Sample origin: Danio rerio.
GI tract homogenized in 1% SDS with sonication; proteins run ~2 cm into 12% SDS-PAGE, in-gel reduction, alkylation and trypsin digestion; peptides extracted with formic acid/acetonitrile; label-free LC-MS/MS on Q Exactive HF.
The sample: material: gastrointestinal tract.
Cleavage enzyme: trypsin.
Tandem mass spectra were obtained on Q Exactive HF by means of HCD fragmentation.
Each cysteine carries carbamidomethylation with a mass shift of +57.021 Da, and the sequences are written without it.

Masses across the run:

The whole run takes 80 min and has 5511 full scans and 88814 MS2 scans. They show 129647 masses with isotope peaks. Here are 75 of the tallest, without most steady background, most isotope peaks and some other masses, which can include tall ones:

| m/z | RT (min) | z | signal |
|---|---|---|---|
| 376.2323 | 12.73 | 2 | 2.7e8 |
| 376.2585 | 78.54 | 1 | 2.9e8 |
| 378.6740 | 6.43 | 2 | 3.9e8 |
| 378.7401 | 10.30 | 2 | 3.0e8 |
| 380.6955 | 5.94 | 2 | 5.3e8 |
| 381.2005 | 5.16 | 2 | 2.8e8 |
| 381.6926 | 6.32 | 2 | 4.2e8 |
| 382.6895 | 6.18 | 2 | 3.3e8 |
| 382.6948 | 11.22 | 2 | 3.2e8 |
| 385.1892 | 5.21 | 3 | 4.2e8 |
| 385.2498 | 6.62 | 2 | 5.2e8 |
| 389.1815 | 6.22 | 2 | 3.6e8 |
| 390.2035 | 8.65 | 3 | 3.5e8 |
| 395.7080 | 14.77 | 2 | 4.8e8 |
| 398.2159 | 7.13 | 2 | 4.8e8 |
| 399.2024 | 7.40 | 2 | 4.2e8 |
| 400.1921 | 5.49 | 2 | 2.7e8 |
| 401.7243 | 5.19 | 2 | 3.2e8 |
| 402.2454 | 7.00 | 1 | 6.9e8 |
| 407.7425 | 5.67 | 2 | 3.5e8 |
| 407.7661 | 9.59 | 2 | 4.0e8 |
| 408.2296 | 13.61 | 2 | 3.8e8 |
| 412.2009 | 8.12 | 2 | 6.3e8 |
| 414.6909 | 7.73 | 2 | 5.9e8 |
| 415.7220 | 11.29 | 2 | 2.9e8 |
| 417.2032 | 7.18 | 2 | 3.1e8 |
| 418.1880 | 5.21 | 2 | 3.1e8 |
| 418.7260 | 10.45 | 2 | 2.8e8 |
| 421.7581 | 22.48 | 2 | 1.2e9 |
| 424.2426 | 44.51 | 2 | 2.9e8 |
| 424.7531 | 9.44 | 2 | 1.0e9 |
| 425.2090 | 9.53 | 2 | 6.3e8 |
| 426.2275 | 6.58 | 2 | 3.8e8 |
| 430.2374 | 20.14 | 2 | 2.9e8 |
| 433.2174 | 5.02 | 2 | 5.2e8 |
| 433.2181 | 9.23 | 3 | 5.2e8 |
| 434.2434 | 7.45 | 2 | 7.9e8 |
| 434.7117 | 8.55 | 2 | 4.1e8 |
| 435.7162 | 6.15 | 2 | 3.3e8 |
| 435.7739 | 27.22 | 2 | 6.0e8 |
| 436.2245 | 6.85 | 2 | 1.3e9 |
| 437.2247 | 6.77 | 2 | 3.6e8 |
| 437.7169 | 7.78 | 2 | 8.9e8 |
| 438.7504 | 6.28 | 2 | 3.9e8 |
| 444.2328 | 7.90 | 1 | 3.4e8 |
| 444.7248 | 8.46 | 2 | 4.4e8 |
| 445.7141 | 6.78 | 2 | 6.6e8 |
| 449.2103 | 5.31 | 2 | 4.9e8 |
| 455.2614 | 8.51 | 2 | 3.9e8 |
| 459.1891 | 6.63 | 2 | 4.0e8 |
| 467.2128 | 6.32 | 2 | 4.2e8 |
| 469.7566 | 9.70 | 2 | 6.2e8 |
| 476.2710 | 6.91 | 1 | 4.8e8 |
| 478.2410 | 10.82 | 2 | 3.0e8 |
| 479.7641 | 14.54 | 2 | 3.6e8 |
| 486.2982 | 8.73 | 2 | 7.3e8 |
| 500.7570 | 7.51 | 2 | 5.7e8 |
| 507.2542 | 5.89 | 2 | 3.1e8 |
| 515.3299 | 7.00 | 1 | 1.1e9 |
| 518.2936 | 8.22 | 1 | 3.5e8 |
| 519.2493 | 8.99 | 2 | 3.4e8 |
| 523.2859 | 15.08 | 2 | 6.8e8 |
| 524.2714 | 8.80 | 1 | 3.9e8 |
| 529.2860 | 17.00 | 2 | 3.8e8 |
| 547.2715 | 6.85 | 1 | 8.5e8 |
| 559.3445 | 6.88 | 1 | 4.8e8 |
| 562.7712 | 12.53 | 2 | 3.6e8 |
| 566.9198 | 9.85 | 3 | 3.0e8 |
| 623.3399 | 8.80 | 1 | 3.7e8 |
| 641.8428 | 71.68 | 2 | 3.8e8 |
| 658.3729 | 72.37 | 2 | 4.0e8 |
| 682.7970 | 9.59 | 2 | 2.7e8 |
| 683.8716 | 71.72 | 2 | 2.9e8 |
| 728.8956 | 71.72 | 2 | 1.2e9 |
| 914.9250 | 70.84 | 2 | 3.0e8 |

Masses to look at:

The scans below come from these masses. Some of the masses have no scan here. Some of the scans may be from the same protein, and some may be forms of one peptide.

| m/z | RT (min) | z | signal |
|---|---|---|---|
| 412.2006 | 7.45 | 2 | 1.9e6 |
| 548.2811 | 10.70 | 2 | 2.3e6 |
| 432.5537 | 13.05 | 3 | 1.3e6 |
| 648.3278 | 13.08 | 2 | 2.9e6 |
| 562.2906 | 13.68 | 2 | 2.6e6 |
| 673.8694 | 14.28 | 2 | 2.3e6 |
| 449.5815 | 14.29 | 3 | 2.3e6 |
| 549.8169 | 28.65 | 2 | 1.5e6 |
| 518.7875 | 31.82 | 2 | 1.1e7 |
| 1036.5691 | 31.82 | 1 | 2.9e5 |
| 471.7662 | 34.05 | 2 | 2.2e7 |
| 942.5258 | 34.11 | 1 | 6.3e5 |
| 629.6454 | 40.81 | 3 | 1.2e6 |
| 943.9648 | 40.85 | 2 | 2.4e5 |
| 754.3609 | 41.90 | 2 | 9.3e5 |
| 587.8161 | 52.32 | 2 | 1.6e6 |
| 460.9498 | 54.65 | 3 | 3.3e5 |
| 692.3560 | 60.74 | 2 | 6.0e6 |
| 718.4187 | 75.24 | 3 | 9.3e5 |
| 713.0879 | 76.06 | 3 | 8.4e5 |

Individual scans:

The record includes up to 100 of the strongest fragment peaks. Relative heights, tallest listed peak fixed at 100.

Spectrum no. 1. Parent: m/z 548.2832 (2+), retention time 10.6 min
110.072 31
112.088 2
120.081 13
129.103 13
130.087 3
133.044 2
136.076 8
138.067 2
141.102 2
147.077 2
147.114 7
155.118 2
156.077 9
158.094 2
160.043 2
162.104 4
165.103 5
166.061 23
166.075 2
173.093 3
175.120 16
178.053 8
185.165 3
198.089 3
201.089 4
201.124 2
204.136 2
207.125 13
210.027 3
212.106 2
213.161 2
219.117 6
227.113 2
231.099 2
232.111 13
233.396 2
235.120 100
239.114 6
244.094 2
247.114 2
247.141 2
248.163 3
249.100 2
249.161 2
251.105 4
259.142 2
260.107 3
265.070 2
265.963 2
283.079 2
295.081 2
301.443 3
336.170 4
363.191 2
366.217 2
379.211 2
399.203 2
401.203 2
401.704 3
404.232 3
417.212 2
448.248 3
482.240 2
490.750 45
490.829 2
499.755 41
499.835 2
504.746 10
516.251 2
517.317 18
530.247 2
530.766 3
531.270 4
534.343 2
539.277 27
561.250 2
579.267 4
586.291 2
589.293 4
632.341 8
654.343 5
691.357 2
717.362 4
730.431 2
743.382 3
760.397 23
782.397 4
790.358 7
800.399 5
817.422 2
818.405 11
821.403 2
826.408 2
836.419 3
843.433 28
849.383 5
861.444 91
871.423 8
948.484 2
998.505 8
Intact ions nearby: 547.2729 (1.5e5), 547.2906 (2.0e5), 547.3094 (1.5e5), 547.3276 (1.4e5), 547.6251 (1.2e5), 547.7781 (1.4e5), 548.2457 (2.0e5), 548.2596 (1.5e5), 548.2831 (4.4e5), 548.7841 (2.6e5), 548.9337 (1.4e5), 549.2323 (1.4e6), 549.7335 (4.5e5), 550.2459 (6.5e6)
Putative peptide: PHTQDLQTR [99%]
From: Apolipoprotein A-Ia (apoa1a, O42363)
What each peak is:
110.072 imm. H
112.088 imm. R-NH3
158.094 y1-NH3
175.120 y1
207.125 a2
235.120 b2
239.114 internal HT
244.094 internal QD
259.142 y2-NH3
336.170 b3
404.232 y3
490.750 y8-H2O^2
499.755 y8^2
517.317 y4
539.277 parent-H2O^2
561.250 b5-H2O
632.341 y5
760.397 y6
843.433 y7-H2O
861.444 y7
998.505 y8

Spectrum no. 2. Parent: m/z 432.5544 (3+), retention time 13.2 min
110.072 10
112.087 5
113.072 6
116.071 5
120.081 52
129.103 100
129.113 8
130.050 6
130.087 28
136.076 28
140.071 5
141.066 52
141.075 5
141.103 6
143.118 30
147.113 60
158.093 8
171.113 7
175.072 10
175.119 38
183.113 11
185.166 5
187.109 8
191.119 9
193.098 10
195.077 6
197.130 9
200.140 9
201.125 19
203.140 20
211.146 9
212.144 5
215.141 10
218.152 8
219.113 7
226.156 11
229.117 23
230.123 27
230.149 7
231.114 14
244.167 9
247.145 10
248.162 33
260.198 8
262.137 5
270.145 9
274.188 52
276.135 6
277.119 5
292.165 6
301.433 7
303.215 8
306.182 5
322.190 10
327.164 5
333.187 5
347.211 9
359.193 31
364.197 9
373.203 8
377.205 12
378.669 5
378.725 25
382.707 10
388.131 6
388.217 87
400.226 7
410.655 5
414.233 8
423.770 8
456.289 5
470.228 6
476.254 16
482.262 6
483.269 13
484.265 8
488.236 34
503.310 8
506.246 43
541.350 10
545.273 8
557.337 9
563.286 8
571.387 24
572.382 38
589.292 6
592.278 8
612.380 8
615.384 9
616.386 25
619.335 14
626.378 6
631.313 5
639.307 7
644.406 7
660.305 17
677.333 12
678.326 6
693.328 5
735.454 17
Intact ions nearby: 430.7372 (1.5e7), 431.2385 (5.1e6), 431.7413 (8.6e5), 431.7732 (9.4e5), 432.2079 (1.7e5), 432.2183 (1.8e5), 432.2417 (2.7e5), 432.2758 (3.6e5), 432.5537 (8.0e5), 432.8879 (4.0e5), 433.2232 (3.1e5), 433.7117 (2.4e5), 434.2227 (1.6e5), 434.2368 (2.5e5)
Putative peptide: KAFESNIEETK [99%]
From: Apolipoprotein A-Ia (apoa1a, O42363)
What each peak is:
116.071 y2-NH3^2
120.081 imm. F
129.103 y1-H2O
130.087 y1-NH3
147.113 y1
183.113 b2-NH3
200.140 b2
230.149 y2-H2O
248.162 y2
347.211 b3
359.193 y3-H2O
377.205 y3
476.254 b4
488.236 y4-H2O
506.246 y4
545.273 b5-H2O
563.286 b5
619.335 y5
660.305 b6-NH3
677.333 b6

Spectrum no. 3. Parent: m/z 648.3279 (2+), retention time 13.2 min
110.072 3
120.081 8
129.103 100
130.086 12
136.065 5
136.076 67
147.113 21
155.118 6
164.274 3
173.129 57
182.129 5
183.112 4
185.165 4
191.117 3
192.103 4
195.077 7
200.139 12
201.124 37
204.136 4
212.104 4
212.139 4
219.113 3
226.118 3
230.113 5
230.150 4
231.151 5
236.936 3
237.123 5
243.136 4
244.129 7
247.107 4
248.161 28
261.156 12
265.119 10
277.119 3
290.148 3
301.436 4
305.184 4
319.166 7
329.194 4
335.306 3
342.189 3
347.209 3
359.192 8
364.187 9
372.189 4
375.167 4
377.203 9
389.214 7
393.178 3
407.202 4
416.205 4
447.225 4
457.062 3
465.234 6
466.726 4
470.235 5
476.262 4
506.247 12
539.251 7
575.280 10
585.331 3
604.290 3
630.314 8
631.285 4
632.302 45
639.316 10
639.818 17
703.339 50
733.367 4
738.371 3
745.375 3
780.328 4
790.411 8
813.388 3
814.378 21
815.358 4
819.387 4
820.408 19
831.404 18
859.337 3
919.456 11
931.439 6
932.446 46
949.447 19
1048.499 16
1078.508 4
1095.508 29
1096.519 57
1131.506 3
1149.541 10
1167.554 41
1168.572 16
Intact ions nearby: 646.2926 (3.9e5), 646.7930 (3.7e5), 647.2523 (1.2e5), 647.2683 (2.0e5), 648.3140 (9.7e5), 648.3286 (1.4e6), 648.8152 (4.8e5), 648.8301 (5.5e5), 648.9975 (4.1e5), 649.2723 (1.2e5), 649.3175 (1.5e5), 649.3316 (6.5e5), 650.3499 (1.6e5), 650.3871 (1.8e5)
Same neutral mass as scan 2, at another charge and at about the same time. The peaks in common include scan 2's b2, b3, y1, y2, y3 and y4.
Putative peptide: KAFESNIEETK [99%]
From: Apolipoprotein A-Ia (apoa1a, O42363)
What each peak is:
120.081 imm. F
129.103 y1-H2O
130.086 y1-NH3
147.113 y1
182.129 b2-H2O
183.112 b2-NH3
200.139 b2
230.150 y2-H2O
248.161 y2
329.194 b3-H2O
347.209 b3
359.192 y3-H2O
377.203 y3
506.247 y4
575.280 b10^2
639.316 parent-H2O^2
639.818 parent-NH3^2
733.367 y6
790.411 b7
820.408 y7
919.456 b8
931.439 y8-H2O
949.447 y8
1048.499 b9
1078.508 y9-H2O
1096.519 y9
1149.541 b10
1167.554 y10

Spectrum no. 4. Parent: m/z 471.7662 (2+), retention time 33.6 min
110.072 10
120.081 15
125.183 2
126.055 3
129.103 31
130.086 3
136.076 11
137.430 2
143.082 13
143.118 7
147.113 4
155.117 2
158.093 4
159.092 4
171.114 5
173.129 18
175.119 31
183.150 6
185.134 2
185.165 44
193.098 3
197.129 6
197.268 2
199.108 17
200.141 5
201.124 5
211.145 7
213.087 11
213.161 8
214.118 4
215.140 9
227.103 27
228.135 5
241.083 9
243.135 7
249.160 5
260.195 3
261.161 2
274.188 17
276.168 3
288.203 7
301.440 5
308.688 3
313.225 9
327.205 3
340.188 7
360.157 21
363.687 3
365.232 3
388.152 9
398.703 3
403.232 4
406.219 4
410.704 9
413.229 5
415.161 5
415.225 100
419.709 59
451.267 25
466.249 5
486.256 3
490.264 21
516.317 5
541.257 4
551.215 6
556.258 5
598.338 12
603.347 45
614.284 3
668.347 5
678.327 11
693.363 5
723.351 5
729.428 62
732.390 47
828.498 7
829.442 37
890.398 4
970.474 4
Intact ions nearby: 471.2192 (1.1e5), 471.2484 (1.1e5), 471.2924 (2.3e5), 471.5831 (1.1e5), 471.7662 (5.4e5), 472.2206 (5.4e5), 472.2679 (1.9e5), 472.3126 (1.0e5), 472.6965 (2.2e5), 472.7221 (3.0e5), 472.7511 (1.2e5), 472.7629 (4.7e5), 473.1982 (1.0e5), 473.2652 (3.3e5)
Putative peptide: IPELSEVR [99%]
From: Long-chain-fatty-acid--CoA ligase 1b isoform X1 (acsl1b, A0AC58H651)
What each peak is:
158.093 y1-NH3
175.119 y1
183.150 a2
211.145 b2
274.188 y2
340.188 b3
403.232 y3
406.219 y7-H2O^2
415.225 y7^2
490.264 y4
556.258 internal PELSE
603.347 y5
732.390 y6
829.442 y7

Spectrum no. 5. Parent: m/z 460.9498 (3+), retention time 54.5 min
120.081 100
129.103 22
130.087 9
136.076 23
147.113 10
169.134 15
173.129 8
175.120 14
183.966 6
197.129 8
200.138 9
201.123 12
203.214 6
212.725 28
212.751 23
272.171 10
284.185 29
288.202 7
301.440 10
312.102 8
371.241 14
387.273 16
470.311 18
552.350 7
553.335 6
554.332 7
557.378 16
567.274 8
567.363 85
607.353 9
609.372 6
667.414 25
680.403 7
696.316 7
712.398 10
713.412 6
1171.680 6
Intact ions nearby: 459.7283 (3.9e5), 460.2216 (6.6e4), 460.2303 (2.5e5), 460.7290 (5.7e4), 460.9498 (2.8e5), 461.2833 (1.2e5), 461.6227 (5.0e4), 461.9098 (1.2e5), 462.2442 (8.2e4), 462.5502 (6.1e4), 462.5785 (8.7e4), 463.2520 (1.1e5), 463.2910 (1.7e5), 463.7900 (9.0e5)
Putative peptide: NLKPTIFPVVPR [99%]
From: a variant or close relative of Long-chain-fatty-acid--CoA ligase 1b isoform X1 (acsl1b, A0AC58H651)
What each peak is:
120.081 imm. F
169.134 internal PV-CO
175.120 y1
197.129 internal PV
200.138 a2
272.171 y2
284.185 y5^2
371.241 y3
470.311 y4
554.332 b5
567.363 y5
667.414 b6

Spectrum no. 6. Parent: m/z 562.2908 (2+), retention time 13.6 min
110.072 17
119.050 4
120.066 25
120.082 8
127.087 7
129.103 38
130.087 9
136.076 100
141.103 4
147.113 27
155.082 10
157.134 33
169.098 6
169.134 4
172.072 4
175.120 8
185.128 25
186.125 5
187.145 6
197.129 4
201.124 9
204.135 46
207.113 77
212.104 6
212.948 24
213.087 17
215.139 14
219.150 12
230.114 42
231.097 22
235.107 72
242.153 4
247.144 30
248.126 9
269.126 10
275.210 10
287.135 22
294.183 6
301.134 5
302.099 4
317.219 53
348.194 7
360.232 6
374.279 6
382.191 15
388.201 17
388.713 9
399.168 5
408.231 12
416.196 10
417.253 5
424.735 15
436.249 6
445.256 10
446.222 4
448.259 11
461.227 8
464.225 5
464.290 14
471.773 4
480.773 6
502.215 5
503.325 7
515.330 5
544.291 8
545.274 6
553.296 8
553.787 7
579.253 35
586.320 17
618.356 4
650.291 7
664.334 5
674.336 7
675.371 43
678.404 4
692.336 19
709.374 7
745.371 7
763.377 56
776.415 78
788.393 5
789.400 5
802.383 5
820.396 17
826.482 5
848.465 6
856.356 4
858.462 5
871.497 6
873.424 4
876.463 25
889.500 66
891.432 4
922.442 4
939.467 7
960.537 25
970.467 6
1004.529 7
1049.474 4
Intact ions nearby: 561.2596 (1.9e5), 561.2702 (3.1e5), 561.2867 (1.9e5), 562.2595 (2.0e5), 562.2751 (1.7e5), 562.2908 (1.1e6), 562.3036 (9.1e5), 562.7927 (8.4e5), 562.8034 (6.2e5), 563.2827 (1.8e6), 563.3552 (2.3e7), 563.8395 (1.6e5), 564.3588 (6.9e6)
Putative peptide: IAPHTQDLQT [35%]; or other [65%]
From: Apolipoprotein A-Ia (apoa1a, O42363), if the peptide is right
What each peak is:
110.072 imm. H
120.066 y1
157.134 a2
185.128 b2
230.114 y2-H2O
231.097 y2-NH3
248.126 y2
382.191 b7^2
461.227 y8-H2O^2
464.225 internal PHTQ
553.296 parent-H2O^2
553.787 parent-NH3^2
579.253 internal PHTQD
692.336 internal PHTQDL
745.371 b7-H2O
763.377 b7
848.465 a8
858.462 b8-H2O
876.463 b8
922.442 y8-NH3
939.467 y8
1004.529 b9

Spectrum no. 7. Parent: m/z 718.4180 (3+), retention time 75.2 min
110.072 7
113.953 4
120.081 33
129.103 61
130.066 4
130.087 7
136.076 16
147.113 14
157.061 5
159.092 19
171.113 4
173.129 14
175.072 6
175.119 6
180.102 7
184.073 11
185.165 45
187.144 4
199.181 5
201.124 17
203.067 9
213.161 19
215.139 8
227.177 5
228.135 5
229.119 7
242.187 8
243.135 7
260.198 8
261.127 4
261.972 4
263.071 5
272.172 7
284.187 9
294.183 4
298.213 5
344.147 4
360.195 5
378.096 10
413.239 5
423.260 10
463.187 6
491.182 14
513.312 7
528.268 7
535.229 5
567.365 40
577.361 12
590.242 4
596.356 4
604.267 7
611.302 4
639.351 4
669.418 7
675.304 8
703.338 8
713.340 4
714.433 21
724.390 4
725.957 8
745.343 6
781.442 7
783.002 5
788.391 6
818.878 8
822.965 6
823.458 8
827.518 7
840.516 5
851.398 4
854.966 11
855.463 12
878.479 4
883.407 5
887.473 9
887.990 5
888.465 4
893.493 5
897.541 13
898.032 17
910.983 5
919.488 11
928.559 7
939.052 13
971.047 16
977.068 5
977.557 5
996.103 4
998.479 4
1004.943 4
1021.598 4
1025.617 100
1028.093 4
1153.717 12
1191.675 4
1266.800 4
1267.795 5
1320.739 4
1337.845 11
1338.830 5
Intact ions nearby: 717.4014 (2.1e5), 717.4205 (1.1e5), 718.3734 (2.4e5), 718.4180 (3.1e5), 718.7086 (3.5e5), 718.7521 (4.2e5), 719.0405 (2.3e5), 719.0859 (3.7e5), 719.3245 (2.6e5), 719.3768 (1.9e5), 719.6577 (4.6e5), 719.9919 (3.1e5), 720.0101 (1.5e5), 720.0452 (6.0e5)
Putative peptide: VLM[Oxidation]DDLIALKPTIFPVVPR [99%]
From: Long-chain-fatty-acid--CoA ligase 1b isoform X1 (acsl1b, A0AC58H651)
What each peak is:
120.081 imm. F
175.119 y1
185.165 a2
187.144 internal TI-CO
199.181 internal LI-CO
201.124 internal DL-CO
213.161 b2
215.139 internal TI
227.177 internal LI
229.119 internal DL
242.187 internal LK
261.127 internal LM[Oxidation]
263.071 internal M[Oxidation]D
272.172 y2
284.187 y5^2
298.213 internal LIA
344.147 internal DDL
360.195 b3
378.096 internal M[Oxidation]DD
413.239 internal DLIA
491.182 internal LM[Oxidation]DD
513.312 y9^2
567.365 y5
577.361 y10^2
590.242 b5
669.418 y12^2
703.338 b6
714.433 y6
725.957 y13^2
823.458 b8-CH4SO
827.518 y7
897.541 y16^2
928.559 y8
939.052 y17-CH4SO^2
971.047 y17^2
1025.617 y9
1153.717 y10
1266.800 y11
1267.795 y11+i
1337.845 y12

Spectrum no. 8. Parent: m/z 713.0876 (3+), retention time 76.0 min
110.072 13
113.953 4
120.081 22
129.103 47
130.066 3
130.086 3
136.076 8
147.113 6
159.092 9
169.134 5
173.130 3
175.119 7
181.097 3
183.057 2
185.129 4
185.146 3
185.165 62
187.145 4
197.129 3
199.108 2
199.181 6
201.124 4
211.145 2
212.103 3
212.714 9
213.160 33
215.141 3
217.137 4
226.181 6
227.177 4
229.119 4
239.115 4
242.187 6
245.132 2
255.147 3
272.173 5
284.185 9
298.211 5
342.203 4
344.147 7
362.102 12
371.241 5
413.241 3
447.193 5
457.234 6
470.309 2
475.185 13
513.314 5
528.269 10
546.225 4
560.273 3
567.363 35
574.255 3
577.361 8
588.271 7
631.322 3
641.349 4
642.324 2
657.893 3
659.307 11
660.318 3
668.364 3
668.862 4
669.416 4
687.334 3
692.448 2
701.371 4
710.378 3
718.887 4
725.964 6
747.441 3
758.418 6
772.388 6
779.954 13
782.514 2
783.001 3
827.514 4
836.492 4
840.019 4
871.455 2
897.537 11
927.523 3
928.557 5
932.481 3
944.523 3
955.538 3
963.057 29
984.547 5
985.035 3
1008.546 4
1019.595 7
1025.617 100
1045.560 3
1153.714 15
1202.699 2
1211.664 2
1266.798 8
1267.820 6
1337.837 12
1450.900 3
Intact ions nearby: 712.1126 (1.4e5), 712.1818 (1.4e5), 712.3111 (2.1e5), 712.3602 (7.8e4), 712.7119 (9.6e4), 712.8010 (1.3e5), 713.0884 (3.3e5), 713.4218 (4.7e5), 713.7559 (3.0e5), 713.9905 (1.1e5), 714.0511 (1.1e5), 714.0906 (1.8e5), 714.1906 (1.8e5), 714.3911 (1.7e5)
Against scan 7, this peptide measures about 15.99 Da lighter. The peaks in common include that scan's y9^2, y10, y10^2, y11, y12, y12^2, y13^2 and y16^2. Moved by the same mass, divided by the ion's charge: that scan's b5 to 574.255, b6 to 687.334, y17^2 to 963.057.
Putative peptide: VLMDDLIALKPTIFPVVPR [99%]
From: Long-chain-fatty-acid--CoA ligase 1b isoform X1 (acsl1b, A0AC58H651)
What each peak is:
120.081 imm. F
169.134 internal PV-CO
175.119 y1
181.097 internal PT-H2O
185.129 internal IA
185.165 a2
187.145 internal TI-CO
197.129 internal PV
199.108 internal PT
199.181 internal LI-CO
201.124 internal DL-CO
213.160 b2
215.141 internal TI
217.137 internal LM-CO
227.177 internal LI
229.119 internal DL
242.187 internal LK
245.132 internal LM
255.147 y2-NH3
272.173 y2
284.185 y5^2
298.211 internal LIA
342.203 internal DLI
344.147 internal DDL
362.102 internal MDD
371.241 y3
413.241 internal DLIA
457.234 internal DDLI
470.309 y4
475.185 internal LMDD
513.314 y9^2
567.363 y5
574.255 b5
577.361 y10^2
669.416 y12^2
687.334 b6
725.964 y13^2
782.514 y14^2
827.514 y7
840.019 y15^2
871.455 b8
897.537 y16^2
928.557 y8
963.057 y17^2
984.547 b9
1019.595 y18^2
1025.617 y9
1153.714 y10
1266.798 y11
1337.837 y12

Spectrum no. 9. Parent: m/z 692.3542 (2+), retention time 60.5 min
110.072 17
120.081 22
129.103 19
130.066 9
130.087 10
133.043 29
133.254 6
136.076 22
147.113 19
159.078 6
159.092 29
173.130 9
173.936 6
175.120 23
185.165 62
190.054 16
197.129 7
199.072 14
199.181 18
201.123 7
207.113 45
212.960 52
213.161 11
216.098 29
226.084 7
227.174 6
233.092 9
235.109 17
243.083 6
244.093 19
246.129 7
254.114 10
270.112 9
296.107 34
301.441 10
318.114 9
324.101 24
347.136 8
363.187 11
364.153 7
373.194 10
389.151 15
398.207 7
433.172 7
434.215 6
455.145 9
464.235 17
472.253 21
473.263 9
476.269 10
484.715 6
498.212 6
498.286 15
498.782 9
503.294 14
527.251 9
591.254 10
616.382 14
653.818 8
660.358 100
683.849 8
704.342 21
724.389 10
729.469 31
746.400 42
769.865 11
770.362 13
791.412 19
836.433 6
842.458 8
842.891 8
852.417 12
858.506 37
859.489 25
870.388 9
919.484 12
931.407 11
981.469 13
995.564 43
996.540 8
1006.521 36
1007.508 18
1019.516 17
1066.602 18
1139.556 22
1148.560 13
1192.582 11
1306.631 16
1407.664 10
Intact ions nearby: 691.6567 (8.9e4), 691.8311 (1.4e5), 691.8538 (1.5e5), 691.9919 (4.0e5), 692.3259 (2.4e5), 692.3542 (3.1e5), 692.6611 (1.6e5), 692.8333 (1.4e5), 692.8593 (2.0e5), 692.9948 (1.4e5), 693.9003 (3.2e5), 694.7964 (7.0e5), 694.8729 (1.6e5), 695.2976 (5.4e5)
Putative peptide: [Acetyl]-M[Oxidation]QAHELLSQLR [99%]
From: Long-chain-fatty-acid--CoA ligase 1b isoform X1 (acsl1b, A0AC58H651)
What each peak is:
110.072 imm. H
175.120 y1
190.054 b1
254.114 b2-CH4SO
318.114 b2
389.151 b3
498.286 y8^2
503.294 y4
591.254 b5-CH4SO
616.382 y5
660.358 parent-CH4SO^2
683.849 parent-NH3^2
704.342 b6-CH4SO
729.469 y6
858.506 y7
995.564 y8
1066.602 y9
1192.582 b10-NH3
Probable second peptide in the scan: LVCYMTNWSQYRPGNGK (3+, m/z 691.99): y1 147.113, b2 213.161, b3 373.194, y5 472.253, y8 919.484, y11 1306.631

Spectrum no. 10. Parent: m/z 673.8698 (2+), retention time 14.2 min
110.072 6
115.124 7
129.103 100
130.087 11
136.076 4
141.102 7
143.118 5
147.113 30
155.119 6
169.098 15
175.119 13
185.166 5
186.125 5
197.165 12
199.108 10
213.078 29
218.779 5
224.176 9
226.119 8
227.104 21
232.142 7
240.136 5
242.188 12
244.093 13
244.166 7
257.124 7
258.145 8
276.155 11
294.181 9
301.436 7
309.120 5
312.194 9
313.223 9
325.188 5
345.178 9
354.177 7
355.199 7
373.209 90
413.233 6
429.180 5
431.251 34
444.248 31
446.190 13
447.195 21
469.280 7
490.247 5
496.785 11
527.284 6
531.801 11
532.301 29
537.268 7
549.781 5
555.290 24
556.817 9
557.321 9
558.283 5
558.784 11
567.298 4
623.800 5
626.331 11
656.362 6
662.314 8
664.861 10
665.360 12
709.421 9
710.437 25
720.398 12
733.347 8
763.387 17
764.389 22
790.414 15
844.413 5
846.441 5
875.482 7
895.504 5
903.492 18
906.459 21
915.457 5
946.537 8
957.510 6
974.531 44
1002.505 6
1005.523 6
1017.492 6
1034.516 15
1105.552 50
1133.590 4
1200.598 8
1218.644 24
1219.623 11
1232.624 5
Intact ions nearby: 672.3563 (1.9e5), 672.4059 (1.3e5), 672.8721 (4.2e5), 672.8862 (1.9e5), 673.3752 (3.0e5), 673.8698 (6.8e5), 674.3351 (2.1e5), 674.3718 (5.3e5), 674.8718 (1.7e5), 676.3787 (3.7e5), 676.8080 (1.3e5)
Putative peptide: KLAQGEYIAPEK [99%]
From: Long-chain-fatty-acid--CoA ligase 1b isoform X1 (acsl1b, A0AC58H651)
What each peak is:
129.103 y1-H2O
130.087 y1-NH3
136.076 imm. Y
147.113 y1
224.176 b2-H2O
242.188 b2
257.124 internal AQG
258.145 y2-H2O
276.155 y2
313.223 b3
355.199 y3-H2O
373.209 y3
444.248 y4
527.284 b10-H2O^2
557.321 y5
664.861 parent-H2O^2
665.360 parent-NH3^2
720.398 y6
790.414 b7
903.492 b8
906.459 y8
946.537 a9
957.510 b9-NH3
974.531 b9
1017.492 y9-NH3
1034.516 y9
1105.552 y10
1218.644 y11

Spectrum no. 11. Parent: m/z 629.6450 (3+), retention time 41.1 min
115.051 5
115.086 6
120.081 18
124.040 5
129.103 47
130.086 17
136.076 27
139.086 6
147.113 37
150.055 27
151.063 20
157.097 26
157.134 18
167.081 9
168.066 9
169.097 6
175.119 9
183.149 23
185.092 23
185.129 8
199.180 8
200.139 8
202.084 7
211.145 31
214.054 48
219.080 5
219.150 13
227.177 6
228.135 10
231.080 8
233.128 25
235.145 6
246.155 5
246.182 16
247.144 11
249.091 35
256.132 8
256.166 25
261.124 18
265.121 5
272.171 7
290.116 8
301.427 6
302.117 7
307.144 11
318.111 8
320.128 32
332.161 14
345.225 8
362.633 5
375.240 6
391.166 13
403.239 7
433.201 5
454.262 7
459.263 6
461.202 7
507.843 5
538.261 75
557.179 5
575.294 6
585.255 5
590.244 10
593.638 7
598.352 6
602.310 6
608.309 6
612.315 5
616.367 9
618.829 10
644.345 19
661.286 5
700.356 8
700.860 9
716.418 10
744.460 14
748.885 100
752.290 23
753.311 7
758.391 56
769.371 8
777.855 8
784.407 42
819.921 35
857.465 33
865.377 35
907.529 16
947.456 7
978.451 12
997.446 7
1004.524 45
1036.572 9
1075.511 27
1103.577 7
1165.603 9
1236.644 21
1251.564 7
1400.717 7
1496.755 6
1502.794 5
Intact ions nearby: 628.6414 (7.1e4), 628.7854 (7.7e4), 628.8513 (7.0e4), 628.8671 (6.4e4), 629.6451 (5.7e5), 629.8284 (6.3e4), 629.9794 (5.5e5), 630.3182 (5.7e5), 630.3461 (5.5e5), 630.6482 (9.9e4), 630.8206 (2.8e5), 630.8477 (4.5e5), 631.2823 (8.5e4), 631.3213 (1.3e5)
Putative peptide: TM[Oxidation]AAPYAEEYKEQLVK [99%]
From: Apolipoprotein A-Ia (apoa1a, O42363)
What each peak is:
129.103 y1-H2O
130.086 y1-NH3
136.076 imm. Y
147.113 y1
185.092 b2-CH4SO
231.080 b2-H2O
246.182 y2
249.091 b2
256.132 b3-CH4SO
290.116 internal M[Oxidation]AA
302.117 b3-H2O
320.128 b3
332.161 internal APY
391.166 b4
454.262 y7^2
461.202 internal PYAE
590.244 internal PYAEE
598.352 y5-H2O
608.309 parent-CH4SO^3
616.367 y5
618.829 y10^2
700.356 y11^2
700.860 y11^2+i
744.460 y6
748.885 y12^2
753.311 internal PYAEEY
784.407 y13^2
819.921 y14^2
907.529 y7
1036.572 y8
1165.603 y9
1236.644 y10
1496.755 y12
Probable second peptide in the scan: GVVFVNGQNLGR (2+, m/z 630.35): b2 157.097, y1 175.119, b3 256.166, y3 345.225, y6 644.345, y7 758.391, y8 857.465, y9 1004.524

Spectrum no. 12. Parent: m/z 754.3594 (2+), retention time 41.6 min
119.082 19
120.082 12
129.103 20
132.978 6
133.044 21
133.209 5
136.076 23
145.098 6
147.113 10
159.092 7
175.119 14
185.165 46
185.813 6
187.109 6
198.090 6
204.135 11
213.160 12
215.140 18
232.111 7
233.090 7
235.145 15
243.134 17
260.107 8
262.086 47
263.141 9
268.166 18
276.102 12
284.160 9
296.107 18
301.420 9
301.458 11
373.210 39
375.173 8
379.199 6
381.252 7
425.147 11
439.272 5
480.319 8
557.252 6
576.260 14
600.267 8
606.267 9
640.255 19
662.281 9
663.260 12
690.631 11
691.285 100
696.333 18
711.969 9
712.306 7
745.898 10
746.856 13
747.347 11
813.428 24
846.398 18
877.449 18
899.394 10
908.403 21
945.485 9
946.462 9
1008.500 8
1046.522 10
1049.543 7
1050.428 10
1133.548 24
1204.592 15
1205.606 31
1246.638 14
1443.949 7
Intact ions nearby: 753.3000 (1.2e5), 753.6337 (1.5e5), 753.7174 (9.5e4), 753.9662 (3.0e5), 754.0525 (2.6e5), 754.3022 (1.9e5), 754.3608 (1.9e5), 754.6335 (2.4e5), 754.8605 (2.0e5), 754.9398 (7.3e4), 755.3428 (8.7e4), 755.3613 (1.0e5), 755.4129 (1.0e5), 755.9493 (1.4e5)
Putative peptide: TCISTVVCDVPEK [99%]
From: Long-chain-fatty-acid--CoA ligase 1b isoform X1 (acsl1b, A0AC58H651)
What each peak is:
129.103 y1-H2O
133.044 imm. C(cam)
147.113 y1
262.086 b2
373.210 y3
375.173 b3
747.347 y6
846.398 y7
945.485 y8
1046.522 y9
1133.548 y10
1246.638 y11

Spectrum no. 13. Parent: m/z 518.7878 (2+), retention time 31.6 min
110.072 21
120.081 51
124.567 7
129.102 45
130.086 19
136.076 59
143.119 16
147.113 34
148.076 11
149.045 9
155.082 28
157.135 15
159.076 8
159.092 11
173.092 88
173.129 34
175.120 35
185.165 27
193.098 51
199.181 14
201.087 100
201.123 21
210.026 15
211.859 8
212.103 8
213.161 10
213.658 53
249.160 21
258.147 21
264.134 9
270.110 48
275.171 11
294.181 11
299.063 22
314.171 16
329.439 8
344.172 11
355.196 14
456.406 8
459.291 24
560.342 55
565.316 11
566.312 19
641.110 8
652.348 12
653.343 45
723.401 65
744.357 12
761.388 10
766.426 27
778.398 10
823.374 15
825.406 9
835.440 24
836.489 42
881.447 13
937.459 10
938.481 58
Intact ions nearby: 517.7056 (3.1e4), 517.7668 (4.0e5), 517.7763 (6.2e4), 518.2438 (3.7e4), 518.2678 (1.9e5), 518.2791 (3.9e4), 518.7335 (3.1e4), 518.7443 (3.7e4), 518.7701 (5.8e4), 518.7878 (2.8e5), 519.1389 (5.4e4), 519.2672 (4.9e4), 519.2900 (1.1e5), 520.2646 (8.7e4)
Putative peptide: AELYTALQK [99%]
From: Apolipoprotein A-Ia (apoa1a, O42363)
What each peak is:
129.102 y1-H2O
130.086 y1-NH3
136.076 imm. Y
147.113 y1
173.092 a2
201.087 b2
258.147 y2-NH3
275.171 y2
314.171 b3
459.291 y4
560.342 y5
723.401 y6
836.489 y7

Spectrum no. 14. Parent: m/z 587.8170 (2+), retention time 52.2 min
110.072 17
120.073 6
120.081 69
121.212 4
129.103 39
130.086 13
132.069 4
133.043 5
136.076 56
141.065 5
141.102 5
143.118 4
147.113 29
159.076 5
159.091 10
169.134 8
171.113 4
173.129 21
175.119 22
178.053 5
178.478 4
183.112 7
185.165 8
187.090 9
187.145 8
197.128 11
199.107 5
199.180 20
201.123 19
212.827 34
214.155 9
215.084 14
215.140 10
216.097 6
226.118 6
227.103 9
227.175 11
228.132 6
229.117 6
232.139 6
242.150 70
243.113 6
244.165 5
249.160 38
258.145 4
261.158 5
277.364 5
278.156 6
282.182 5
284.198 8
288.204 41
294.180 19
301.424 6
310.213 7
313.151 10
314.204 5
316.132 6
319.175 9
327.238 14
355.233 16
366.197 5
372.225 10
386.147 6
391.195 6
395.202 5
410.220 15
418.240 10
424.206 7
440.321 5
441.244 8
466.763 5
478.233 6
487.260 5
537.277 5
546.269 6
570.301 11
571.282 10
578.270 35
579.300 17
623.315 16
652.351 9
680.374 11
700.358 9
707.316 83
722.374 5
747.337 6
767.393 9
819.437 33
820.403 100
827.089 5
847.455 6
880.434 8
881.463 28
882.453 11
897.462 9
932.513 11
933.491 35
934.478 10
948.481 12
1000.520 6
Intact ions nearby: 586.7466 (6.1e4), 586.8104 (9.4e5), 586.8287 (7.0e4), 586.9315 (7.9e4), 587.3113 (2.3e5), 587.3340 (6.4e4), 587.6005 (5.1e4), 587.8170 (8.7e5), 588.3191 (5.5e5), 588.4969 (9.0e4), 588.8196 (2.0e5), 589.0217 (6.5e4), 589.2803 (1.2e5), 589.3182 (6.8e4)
Putative peptide: AGLLLECVSGR [99%]
From: Long-chain-fatty-acid--CoA ligase 1b isoform X1 (acsl1b, A0AC58H651)
What each peak is:
133.043 imm. C(cam)
175.119 y1
214.155 a3
232.139 y2
242.150 b3
284.198 internal GLL
319.175 y3
327.238 a4
355.233 b4
418.240 y4
578.270 y5
579.300 parent-NH3^2
707.316 y6
820.403 y7
933.491 y8
1000.520 b10

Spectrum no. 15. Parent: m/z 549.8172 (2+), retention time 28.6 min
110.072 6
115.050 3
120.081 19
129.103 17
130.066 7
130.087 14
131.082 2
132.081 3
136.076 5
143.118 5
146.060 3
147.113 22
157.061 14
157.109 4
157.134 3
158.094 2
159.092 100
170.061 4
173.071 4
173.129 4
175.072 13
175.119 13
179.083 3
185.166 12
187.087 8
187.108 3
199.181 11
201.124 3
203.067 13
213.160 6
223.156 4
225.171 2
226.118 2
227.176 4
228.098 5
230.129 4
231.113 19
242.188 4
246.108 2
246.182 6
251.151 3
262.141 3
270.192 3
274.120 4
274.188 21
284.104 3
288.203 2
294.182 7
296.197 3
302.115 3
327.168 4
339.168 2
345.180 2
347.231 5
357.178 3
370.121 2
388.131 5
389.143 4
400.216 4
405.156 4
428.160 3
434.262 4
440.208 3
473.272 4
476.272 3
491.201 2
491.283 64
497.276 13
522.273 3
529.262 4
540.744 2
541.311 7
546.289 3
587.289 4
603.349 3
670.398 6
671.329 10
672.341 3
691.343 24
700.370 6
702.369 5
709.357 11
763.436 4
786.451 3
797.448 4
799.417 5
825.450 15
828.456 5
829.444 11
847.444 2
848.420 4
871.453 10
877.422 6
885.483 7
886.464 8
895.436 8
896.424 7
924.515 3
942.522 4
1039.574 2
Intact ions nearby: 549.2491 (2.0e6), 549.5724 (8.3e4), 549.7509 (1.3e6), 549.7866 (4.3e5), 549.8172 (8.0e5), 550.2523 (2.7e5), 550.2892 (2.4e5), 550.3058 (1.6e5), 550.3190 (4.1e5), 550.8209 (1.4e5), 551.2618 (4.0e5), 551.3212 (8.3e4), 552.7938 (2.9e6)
Against scan 4, the neutral mass is about 156.10 Da heavier. The peaks in common include scan 4's y1, y2, y5 and y7.
Putative peptide: RIPELSEVR [50%]; or other [50%]
From: Long-chain-fatty-acid--CoA ligase 1b isoform X1 (acsl1b, A0AC58H651), if the peptide is right
What each peak is:
157.109 y1-H2O
158.094 y1-NH3
175.119 y1
270.192 b2
274.188 y2
541.311 parent-NH3^2
603.349 y5
797.448 a7
825.450 b7
829.444 y7
924.515 b8
942.522 y8

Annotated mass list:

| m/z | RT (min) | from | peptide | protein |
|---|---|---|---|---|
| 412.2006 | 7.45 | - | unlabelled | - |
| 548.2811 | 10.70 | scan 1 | PHTQDLQTR | apoa1a |
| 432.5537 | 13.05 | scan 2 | KAFESNIEETK | apoa1a |
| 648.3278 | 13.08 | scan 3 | KAFESNIEETK | apoa1a |
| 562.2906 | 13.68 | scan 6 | IAPHTQDLQT (only a guess) | apoa1a, if the peptide is right |
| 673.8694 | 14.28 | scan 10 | KLAQGEYIAPEK | acsl1b |
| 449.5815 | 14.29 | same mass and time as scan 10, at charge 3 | KLAQGEYIAPEK | acsl1b |
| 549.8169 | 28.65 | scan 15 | RIPELSEVR (uncertain) | acsl1b, if the peptide is right |
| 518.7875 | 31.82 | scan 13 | AELYTALQK | apoa1a |
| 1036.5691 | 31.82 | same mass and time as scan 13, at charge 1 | AELYTALQK | apoa1a |
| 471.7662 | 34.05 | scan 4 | IPELSEVR | acsl1b |
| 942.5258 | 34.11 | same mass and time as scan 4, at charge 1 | IPELSEVR | acsl1b |
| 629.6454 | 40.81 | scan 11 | TM[Oxidation]AAPYAEEYKEQLVK | apoa1a |
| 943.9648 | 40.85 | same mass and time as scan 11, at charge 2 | TM[Oxidation]AAPYAEEYKEQLVK | apoa1a |
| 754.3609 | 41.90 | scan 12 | TCISTVVCDVPEK | acsl1b |
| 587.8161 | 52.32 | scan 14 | AGLLLECVSGR | acsl1b |
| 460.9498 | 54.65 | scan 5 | NLKPTIFPVVPR | a variant or close relative of acsl1b |
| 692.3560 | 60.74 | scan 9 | [Acetyl]-M[Oxidation]QAHELLSQLR | acsl1b |
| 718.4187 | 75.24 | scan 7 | VLM[Oxidation]DDLIALKPTIFPVVPR | acsl1b |
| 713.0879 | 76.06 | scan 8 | VLMDDLIALKPTIFPVVPR | acsl1b |

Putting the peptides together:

- Scans 1, 2, 3, 11 and 13: 4 peptides of Apolipoprotein A-Ia (apoa1a, O42363). These scans cover residues 122-130, 170-180, 203-218 and 229-237 of its 262 residues. Scan 6 may belong here too.
- Scans 4, 5, 7, 8, 9, 10, 12 and 14: 7 peptides of Long-chain-fatty-acid--CoA ligase 1b isoform X1 (acsl1b, A0AC58H651) or of its close relatives. Scan 15 may belong here too.